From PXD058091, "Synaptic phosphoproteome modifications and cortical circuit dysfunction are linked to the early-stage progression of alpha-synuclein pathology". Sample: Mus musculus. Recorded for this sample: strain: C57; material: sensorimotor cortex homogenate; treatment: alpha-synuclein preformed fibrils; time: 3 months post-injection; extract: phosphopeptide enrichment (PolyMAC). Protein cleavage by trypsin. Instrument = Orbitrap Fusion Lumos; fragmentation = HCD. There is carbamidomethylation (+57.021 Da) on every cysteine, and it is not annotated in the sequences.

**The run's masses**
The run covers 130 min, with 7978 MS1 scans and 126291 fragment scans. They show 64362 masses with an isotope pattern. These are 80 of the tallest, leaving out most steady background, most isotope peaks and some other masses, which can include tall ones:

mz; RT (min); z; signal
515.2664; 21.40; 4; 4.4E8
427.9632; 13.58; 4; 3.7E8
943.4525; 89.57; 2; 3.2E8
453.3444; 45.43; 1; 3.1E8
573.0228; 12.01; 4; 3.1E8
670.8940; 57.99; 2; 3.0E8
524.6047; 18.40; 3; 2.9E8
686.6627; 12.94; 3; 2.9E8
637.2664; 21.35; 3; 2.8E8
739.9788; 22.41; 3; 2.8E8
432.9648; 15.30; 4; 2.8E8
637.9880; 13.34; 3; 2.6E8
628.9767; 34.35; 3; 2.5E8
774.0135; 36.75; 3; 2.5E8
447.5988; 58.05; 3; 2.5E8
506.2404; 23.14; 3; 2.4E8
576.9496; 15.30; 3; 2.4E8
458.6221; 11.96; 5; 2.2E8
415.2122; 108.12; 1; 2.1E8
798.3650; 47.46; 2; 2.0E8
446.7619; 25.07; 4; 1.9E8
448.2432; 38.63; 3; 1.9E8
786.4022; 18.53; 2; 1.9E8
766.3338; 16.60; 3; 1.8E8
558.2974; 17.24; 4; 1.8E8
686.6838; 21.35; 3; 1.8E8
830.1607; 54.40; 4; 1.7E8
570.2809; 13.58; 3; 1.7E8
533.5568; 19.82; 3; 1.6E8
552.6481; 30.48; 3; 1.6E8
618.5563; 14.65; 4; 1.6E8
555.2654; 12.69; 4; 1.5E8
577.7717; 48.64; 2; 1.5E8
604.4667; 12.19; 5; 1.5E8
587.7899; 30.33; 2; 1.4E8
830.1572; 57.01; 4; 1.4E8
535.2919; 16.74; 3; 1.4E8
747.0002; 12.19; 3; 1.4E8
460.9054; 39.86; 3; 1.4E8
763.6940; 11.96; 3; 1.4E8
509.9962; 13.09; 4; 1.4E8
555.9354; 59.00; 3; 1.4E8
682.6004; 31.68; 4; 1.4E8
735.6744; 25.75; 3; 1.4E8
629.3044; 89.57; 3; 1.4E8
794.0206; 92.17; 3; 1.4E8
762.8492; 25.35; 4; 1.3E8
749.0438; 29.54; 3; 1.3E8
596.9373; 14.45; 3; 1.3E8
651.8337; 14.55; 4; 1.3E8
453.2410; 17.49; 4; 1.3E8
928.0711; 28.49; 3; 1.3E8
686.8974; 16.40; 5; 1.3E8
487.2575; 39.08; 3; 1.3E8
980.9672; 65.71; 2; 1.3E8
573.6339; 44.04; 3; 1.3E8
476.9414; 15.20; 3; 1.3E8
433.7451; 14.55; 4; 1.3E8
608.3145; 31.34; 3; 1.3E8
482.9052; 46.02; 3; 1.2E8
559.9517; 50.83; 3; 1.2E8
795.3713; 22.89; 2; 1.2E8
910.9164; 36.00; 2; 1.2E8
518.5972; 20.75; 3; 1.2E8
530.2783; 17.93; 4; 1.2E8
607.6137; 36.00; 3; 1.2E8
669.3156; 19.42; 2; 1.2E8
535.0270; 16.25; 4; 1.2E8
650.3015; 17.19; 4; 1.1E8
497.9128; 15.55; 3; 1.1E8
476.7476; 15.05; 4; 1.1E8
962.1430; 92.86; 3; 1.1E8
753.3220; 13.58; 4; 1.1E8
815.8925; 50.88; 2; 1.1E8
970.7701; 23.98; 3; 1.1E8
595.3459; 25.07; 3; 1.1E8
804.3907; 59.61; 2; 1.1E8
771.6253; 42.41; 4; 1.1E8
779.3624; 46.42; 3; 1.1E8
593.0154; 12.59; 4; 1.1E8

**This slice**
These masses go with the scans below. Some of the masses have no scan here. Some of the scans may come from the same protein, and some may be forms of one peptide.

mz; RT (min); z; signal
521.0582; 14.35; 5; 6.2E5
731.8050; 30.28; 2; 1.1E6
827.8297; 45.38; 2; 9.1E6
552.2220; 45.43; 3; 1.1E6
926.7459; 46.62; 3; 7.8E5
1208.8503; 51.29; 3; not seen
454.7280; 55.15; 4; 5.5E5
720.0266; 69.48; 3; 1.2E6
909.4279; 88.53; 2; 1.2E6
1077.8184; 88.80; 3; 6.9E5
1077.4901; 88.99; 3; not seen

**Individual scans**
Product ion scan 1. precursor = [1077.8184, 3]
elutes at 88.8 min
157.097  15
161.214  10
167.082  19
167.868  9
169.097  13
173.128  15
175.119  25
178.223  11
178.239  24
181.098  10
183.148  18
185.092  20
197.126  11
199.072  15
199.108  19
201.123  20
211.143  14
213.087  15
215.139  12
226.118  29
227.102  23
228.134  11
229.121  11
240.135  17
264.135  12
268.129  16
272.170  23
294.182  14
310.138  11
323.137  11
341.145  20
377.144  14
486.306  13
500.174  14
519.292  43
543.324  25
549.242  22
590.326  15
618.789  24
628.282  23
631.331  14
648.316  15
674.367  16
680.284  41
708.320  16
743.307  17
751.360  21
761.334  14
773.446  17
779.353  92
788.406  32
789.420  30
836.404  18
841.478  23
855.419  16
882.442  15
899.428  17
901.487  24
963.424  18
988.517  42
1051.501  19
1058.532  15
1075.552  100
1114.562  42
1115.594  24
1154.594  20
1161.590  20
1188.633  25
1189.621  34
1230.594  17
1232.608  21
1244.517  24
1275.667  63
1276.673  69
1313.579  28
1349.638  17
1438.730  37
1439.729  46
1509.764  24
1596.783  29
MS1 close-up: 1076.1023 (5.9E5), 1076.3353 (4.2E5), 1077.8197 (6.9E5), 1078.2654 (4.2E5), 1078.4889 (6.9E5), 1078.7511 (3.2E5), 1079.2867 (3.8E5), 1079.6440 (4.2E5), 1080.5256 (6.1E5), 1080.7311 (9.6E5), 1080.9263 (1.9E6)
Identified fragments: 175.119 (y1 +R), 272.170 (y2 +P), 486.306 (y4 +TL), 543.324 (y5 +G), 674.367 (y6 +M), 788.406 (y7 +N), 901.487 (y8 +L), 988.517 (y9 +S), 1075.552 (y10 +S), 1188.633 (y11 +L), 1275.667 (y12 +S), 1438.730 (y13 +Y), 1509.764 (y14 +A), 1596.783 (y15 +S), 549.242 (b6), 680.284 (b7 +M), 779.353 (b8 +V), 963.424 (b10 +PS), 1058.532 (y10-NH3), 855.419 (y16-H2O^2), 899.428 (y17-NH3^2), 761.334 (b8-H2O), 377.144 (int(SMSA)), 1276.673 (y12 iso1), 1439.729 (y13 iso1)
Match: GPDHAAMVPSSS(ph)PTSMSAYSLSSLNMGTLPR via the M+2 peak - 55%; or GPDHAAMVPSS(ph)SPTSMSAYSLSSLNMGTLPR via the M+2 peak - 20%; or GPDHAAMVPSSSPT(ph)SMSAYSLSSLNMGTLPR via the M+2 peak - 5%; or GPDHAAMVPSSSPTS(ph)MSAYSLSSLNMGTLPR via the M+2 peak - 5%
From: MKIAA4223 protein (Grip1, Q5DTG7)

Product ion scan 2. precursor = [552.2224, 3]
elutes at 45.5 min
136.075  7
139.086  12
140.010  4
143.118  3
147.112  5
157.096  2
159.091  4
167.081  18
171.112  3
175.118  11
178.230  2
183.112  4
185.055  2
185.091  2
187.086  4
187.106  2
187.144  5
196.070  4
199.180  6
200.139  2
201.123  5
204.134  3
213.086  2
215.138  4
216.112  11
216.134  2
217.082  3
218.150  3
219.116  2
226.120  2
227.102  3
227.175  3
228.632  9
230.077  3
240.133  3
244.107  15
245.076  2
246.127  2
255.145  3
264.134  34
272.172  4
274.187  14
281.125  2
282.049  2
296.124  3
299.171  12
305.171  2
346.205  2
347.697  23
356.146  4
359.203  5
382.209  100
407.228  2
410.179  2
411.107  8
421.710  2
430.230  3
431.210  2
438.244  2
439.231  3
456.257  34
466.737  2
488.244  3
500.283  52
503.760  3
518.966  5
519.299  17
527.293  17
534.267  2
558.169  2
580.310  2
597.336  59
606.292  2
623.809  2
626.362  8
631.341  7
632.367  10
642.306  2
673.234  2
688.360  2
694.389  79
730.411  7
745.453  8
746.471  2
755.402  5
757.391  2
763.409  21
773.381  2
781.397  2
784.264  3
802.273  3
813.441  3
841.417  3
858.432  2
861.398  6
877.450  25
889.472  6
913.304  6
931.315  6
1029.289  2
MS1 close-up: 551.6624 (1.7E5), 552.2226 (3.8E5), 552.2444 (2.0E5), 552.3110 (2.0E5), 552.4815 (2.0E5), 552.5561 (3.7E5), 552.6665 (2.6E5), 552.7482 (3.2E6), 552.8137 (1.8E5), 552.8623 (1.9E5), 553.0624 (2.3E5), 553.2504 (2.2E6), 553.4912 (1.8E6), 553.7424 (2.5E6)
Identified fragments: 175.118 (y1 +R), 272.172 (y2 +P), 359.203 (y3 +S), 456.257 (y4 +P), 228.632 (y4^2), 527.293 (y5 +A), 626.362 (y6 +V), 755.402 (y7 +E), 1029.289 (b8), 255.145 (y2-NH3), 438.244 (y4-H2O), 439.231 (y4-NH3), 305.171 (y6-NH3^2), 673.234 (b6-H3PO4), 802.273 (b7-H3PO4), 931.315 (b8-H3PO4)
Match: EMDMS(ph)PEEVAPSPR - 90%
From: E3 ubiquitin-protein ligase TRIM32 (Trim32, Q8CH72)

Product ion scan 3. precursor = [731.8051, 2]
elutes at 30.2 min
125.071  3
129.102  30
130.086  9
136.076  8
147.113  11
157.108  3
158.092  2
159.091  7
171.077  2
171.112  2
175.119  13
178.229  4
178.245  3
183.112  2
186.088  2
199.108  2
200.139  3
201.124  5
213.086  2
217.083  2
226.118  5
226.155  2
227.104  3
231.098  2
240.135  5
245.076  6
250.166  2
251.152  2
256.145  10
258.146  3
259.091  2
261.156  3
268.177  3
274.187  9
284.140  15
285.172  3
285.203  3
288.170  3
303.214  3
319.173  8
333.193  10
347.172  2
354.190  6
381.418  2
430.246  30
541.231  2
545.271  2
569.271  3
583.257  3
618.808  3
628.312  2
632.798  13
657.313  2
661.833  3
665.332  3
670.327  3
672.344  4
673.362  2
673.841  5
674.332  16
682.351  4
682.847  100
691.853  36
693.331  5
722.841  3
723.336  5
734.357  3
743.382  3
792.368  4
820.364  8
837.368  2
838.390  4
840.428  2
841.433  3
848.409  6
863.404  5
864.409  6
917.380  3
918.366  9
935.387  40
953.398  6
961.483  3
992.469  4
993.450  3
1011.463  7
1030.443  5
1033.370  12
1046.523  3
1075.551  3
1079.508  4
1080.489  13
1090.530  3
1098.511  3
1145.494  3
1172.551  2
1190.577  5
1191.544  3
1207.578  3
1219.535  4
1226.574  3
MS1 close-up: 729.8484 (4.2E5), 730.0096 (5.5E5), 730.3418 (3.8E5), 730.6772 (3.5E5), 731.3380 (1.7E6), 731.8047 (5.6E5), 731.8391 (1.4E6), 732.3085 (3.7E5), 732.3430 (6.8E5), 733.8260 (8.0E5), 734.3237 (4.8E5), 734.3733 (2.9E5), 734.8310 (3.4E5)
Identified fragments: 147.113 (y1 +K), 333.193 (y2 +W), 430.246 (y3 +P), 545.271 (y4 +D), 837.368 (y6 +YE), 285.172 (b2 +RQ), 1033.370 (b8), 129.102 (y1-H2O), 130.086 (y1-NH3), 993.450 (y8-H2O), 354.190 (b3-H3PO4), 820.364 (b7-H3PO4), 935.387 (b8-H3PO4), 136.076 (imm(Y)), 159.091 (imm(W))
Match: RQS(ph)SSYEDPWK - 60%; or RQSS(ph)SYEDPWK - 25%; or RQSSS(ph)YEDPWK - 15%
From: RalBP1-associated Eps domain-containing protein 1 (Reps1, O54916)

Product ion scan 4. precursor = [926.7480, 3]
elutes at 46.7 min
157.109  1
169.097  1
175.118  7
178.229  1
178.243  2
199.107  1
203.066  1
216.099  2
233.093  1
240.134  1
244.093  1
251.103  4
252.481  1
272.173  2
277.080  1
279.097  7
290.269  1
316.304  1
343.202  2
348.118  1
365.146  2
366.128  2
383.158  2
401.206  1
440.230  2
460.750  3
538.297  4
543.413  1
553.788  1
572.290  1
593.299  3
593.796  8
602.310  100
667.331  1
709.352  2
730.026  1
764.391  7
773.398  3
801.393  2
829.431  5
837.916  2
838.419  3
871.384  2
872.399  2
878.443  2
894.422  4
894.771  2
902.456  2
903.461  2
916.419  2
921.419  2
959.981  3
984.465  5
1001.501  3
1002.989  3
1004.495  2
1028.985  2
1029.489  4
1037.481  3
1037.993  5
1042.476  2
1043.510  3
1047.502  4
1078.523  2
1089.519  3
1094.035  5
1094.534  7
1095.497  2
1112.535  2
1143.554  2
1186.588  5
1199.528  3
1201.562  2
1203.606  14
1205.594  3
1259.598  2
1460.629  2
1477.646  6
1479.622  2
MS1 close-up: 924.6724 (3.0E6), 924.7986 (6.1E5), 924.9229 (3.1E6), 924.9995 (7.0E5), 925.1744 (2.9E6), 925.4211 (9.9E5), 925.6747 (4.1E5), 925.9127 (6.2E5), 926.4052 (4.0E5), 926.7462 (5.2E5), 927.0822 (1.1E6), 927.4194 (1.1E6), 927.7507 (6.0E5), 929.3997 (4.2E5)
Identified fragments: 175.118 (y1 +R), 538.297 (y4 +SYL), 667.331 (y5 +E), 764.391 (y6 +P), 460.750 (y7^2 +R), 553.788 (y9^2 +GE), 1203.606 (y10 +P), 602.310 (y10^2), 709.352 (y12^2 +VD), 773.398 (y13^2 +K), 837.916 (y14^2 +E), 902.456 (y15^2 +E), 1002.989 (y17^2 +SN), 279.097 (b2 +YD), 366.128 (b3 +S), 157.109 (y1-H2O), 903.461 (y7-NH3), 1089.519 (y9-NH3), 1186.588 (y10-NH3), 593.299 (y10-H2O^2), 593.796 (y10-NH3^2), 1037.481 (y18-H3PO4^2), 1094.035 (y19-H3PO4^2), 1201.562 (y21-H3PO4^2), 348.118 (b3-H2O), 1477.646 (b13-H3PO4), 251.103 (a2), 203.066 (int(DS)), 216.099 (int(SQ)), 244.093 (int(NE)), 838.419 (y14^2 iso1), 1094.534 (y19-H3PO4^2 iso1)
Match: YDSQLS(ph)SNEEKVDPGERPESYLR - 95%; or YDSQLSS(ph)NEEKVDPGERPESYLR - 5%
From: Zinc transporter ZIP6 (Slc39a6, Q8C145)

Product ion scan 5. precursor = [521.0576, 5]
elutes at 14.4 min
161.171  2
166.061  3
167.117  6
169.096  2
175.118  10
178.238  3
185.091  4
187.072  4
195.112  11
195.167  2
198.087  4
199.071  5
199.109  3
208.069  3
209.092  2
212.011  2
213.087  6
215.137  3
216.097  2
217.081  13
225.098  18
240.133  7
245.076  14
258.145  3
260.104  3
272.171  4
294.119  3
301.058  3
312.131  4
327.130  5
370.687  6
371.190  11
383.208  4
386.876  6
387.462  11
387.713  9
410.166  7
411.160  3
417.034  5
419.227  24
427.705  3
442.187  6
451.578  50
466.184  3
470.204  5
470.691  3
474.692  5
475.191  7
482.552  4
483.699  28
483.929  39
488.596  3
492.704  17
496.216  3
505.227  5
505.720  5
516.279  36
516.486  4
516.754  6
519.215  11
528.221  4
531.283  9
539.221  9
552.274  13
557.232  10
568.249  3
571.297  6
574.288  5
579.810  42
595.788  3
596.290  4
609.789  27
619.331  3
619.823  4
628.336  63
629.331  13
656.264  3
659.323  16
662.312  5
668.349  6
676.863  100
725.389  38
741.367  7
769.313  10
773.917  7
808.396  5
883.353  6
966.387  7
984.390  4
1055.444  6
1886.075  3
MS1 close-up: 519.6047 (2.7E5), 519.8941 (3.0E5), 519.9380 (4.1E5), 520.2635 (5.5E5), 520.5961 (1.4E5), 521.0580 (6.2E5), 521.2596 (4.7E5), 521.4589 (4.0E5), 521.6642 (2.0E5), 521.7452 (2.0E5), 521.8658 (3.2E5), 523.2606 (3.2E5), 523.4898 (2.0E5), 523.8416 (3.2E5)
Identified fragments: 175.118 (y1 +R), 531.283 (y9^2), 579.810 (y10^2 +P), 386.876 (y10^3), 628.336 (y11^2 +P), 419.227 (y11^3), 676.863 (y12^2 +P), 451.578 (y12^3), 725.389 (y13^2 +P), 483.929 (y13^3), 773.917 (y14^2 +P), 516.279 (y14^3), 225.098 (b2 +SH), 312.131 (b3 +S), 470.204 (b5 +GT), 557.232 (b6 +S), 769.313 (b8 +PD), 883.353 (b9 +N), 492.704 (b10^2 +T), 1055.444 (b11 +A), 528.221 (b11^2), 571.297 (y10-NH3^2), 619.331 (y11-H2O^2), 619.823 (y11-NH3^2), 668.349 (y12-NH3^2), 294.119 (b3-H2O), 539.221 (b6-H2O), 966.387 (b10-H2O), 483.699 (b10-H2O^2), 519.215 (b11-H2O^2), 167.117 (int(PP-CO)), 169.096 (int(AP)), 185.091 (int(SP)), 195.112 (int(PP)), 198.087 (int(NT-H2O)), 213.087 (int(PD)), 216.097 (int(NT)), 327.130 (int(PDN))
Match: SHSGTSPDNTAPPPPPPRPQPSHSR - 99%
From: RalBP1-associated Eps domain-containing protein 1 (Reps1, O54916)

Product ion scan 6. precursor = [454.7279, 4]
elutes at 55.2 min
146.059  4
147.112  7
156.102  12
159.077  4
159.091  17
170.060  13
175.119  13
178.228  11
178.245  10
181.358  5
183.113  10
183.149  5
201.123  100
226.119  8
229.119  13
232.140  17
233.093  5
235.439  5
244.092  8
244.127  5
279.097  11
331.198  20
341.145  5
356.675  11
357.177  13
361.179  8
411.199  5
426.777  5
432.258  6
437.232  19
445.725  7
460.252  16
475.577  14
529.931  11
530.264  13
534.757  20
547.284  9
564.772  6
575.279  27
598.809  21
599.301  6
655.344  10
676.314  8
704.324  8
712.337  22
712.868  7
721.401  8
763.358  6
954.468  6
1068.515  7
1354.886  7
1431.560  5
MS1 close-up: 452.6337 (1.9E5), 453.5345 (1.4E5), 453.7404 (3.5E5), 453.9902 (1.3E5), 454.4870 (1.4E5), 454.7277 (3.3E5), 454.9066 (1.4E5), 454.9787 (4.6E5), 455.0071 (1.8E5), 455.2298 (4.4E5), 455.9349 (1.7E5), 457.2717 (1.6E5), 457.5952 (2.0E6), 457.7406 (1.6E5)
Identified fragments: 175.119 (y1 +R), 232.140 (y2 +G), 361.179 (y3 +E), 460.252 (y4 +V), 575.279 (y5 +D), 712.337 (y6 +H), 356.675 (y6^2), 1068.515 (y9 +DQI), 534.757 (y9^2), 598.809 (y10^2 +K), 655.344 (y11^2 +L), 437.232 (y11^3), 712.868 (y12^2 +D), 475.577 (y12^3), 529.931 (y13^3 +Y), 229.119 (b2 +DI), 201.123 (a2), 244.092 (int(DQ)), 279.097 (int(YD)), 357.177 (int(DQI)), 530.264 (y13^3 iso1)
Match: DIYDLKDQIHDVEGR - 99%
From: Leucine-rich repeat flightless-interacting protein 2 (Lrrfip2, A0A668KLE1)

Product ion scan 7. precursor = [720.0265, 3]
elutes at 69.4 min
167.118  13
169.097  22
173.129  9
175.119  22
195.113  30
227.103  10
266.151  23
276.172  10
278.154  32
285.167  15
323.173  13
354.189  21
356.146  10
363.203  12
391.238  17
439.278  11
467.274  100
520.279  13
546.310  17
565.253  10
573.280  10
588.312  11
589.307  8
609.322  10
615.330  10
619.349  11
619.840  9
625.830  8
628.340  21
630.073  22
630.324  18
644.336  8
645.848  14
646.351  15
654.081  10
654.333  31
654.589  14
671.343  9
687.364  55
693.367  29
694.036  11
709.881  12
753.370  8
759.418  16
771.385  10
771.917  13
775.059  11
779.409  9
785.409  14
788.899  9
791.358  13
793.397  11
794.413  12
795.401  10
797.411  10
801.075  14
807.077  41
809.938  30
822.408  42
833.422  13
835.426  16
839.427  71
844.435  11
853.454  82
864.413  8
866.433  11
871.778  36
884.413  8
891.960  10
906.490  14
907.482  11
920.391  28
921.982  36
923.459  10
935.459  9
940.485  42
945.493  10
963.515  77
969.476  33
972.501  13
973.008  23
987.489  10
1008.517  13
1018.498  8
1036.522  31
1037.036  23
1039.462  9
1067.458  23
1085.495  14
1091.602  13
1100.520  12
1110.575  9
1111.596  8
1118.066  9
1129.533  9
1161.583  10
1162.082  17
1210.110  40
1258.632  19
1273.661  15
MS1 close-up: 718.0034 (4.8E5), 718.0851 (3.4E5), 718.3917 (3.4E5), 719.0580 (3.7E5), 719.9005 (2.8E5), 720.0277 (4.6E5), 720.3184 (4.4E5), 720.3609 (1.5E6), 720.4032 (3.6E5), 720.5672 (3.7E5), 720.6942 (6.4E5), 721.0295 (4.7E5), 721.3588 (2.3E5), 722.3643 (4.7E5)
Identified fragments: 278.154 (y2 +MK), 391.238 (y3 +L), 520.279 (y4 +E), 619.349 (y5 +V), 906.490 (y8 +STV), 963.515 (y9 +G), 1091.602 (y10 +K), 546.310 (y10^2), 619.840 (y11^2 +F), 797.411 (y14^2 +PEE), 285.167 (b2 +RQ), 565.253 (b4 +S(ph)I), 791.358 (b6 +PE), 920.391 (b7 +E), 1067.458 (b8 +F), 884.413 (b15^2), 945.493 (y9-H2O), 788.899 (y14-NH3^2), 354.189 (b3-H3PO4), 467.274 (b4-H3PO4), 693.367 (b6-H3PO4), 822.408 (b7-H3PO4), 969.476 (b8-H3PO4), 835.426 (b15-H3PO4^2), 891.960 (b16-H3PO4^2), 1039.462 (a8), 687.364 (p-H3PO4^3), 356.146 (int(PEE))
Match: RQS(ph)IPEEFKGSTVVELMK - 99%
From: MKIAA4223 protein (Grip1, Q5DTG7)

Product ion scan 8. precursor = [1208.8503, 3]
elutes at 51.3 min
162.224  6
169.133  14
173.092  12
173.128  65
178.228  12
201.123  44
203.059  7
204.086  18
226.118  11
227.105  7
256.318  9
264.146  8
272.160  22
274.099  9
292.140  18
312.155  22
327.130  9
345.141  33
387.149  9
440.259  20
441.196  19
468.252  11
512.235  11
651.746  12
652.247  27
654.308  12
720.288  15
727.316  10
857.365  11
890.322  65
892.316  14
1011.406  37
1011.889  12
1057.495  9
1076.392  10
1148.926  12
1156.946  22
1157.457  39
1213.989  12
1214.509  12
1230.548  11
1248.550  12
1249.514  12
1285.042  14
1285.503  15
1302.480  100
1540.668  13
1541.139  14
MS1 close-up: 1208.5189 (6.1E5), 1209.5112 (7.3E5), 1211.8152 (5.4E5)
Identified fragments: 890.322 (y6), 1076.392 (y8 +AD), 1302.480 (y10 +PE), 651.746 (y10^2), 1011.889 (y16^2), 1157.457 (y19^2 +PGH), 1213.989 (y20^2 +L), 1249.514 (y21^2 +A), 1285.042 (y22^2 +A), 201.123 (b2 +TV), 272.160 (b3 +A), 1148.926 (y19-NH3^2), 173.128 (a2), 173.092 (int(AT)), 227.105 (int(PQ(deam))), 292.140 (int(PGH)), 312.155 (int(DPV)), 345.141 (int(ATGD)), 387.149 (int(DEAA)), 441.196 (int(PVDE)), 512.235 (int(PVDEA))
Match: TVATGDPVDEAAALPGHPQ(deam)DTYDPEADHECCER - 80%
From: Potassium voltage-gated channel subfamily A member 2 (Kcna2, P63141), if the peptide is right

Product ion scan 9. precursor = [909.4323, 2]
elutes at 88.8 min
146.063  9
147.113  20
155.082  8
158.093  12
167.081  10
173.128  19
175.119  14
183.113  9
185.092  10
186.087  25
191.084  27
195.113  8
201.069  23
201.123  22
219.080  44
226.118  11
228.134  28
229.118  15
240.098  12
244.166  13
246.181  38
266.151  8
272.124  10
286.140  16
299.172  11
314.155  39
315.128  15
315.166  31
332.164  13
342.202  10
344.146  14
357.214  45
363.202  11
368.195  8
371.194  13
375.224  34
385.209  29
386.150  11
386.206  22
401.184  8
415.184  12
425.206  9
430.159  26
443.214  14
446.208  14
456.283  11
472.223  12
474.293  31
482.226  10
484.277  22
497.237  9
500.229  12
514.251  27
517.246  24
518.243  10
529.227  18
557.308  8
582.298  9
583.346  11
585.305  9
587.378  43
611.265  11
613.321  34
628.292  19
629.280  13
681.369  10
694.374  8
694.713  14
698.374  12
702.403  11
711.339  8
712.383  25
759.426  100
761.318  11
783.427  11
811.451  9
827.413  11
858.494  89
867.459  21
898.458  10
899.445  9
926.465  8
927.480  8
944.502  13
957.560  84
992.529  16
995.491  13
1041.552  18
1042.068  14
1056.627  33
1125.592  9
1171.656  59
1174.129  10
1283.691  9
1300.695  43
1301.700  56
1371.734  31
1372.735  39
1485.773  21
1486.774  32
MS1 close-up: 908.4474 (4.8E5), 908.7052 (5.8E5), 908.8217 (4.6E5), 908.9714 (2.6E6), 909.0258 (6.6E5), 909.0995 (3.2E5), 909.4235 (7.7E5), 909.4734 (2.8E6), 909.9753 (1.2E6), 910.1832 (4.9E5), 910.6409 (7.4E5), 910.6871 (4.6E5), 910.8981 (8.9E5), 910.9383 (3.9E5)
Identified fragments: -
Match: unidentified
Some peaks fit a peptide that may have been co-isolated: MSINAEDVVVGDLVEVK (2+), giving 147.113 (y1), 219.080 (b2), 246.181 (y2), 332.164 (b3), 375.224 (y3), 446.208 (b4), 474.293 (y4), 517.246 (b5), 587.378 (y5), 702.403 (y6), 759.426 (y7), 761.318 (b7), 858.494 (y8), 957.560 (y9), 1056.627 (y10), 1171.656 (y11), 1300.695 (y12), 1371.734 (y13), 1485.773 (y14)

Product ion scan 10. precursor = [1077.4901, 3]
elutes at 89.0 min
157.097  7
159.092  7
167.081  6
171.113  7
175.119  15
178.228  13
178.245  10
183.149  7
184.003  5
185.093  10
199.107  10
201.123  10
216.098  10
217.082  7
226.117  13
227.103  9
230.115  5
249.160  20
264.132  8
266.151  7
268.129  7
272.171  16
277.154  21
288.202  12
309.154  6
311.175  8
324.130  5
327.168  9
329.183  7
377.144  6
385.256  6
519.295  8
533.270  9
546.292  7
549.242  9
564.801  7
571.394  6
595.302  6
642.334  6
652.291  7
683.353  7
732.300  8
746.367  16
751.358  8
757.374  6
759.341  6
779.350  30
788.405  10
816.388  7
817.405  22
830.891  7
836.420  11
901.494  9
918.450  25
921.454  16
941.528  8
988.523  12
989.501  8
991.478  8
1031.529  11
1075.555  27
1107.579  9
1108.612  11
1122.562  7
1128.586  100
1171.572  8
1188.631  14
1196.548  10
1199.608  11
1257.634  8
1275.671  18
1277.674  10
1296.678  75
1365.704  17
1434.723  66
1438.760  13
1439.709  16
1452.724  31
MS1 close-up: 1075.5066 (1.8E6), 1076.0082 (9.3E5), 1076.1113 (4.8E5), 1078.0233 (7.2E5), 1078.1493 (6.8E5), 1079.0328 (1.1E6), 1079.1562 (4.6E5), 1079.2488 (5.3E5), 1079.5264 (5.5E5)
Identified fragments: 175.119 (y1 +R), 272.171 (y2 +P), 385.256 (y3 +L), 788.405 (y7), 901.494 (y8 +L), 988.523 (y9 +S), 1075.555 (y10 +S), 1188.631 (y11 +L), 1275.671 (y12 +S), 549.242 (b6), 779.350 (b8 +MV), 751.358 (a8)
Match: GPDHAAMVPSSS(ph)PTSMSAYSLSSLNMGTLPR via the M+1 peak - 35%; or GPDHAAMVPS(ph)SSPTSMSAYSLSSLNMGTLPR via the M+1 peak - 15%; or GPDHAAMVPSSSPTSMS(ph)AYSLSSLNMGTLPR via the M+1 peak - 10%; or GPDHAAMVPSS(ph)SPTSMSAYSLSSLNMGTLPR via the M+1 peak - 10%
From: MKIAA4223 protein (Grip1, Q5DTG7), if the peptide is right

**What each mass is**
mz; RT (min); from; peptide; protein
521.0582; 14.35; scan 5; SHSGTSPDNTAPPPPPPRPQPSHSR; Reps1
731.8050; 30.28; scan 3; RQS(ph)SSYEDPWK (site uncertain); Reps1
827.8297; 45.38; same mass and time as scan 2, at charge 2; EMDMS(ph)PEEVAPSPR; Trim32
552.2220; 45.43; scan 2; EMDMS(ph)PEEVAPSPR; Trim32
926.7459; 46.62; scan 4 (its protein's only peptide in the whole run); YDSQLS(ph)SNEEKVDPGERPESYLR (site uncertain); Slc39a6 (rests on one peptide)
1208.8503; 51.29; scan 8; TVATGDPVDEAAALPGHPQ(deam)DTYDPEADHECCER (uncertain); Kcna2, if the peptide is right
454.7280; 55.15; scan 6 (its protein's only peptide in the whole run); DIYDLKDQIHDVEGR; Lrrfip2 (rests on one peptide)
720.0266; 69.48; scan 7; RQS(ph)IPEEFKGSTVVELMK; Grip1
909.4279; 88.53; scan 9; unknown; -
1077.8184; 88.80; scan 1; GPDHAAMVPSSS(ph)PTSMSAYSLSSLNMGTLPR via the M+2 peak (site uncertain); Grip1
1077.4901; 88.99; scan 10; GPDHAAMVPSSS(ph)PTSMSAYSLSSLNMGTLPR via the M+1 peak (only a guess); Grip1, if the peptide is right

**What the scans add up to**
- Scans 1 and 7: 2 peptides of MKIAA4223 protein (Grip1, Q5DTG7). These scans cover residues 57-74 and 360-390 of its 1076 residues. Scan 10 may belong here too.
- Scans 3 and 5: 2 peptides of RalBP1-associated Eps domain-containing protein 1 (Reps1, O54916). These scans cover residues 270-280 and 534-558 of its 795 residues.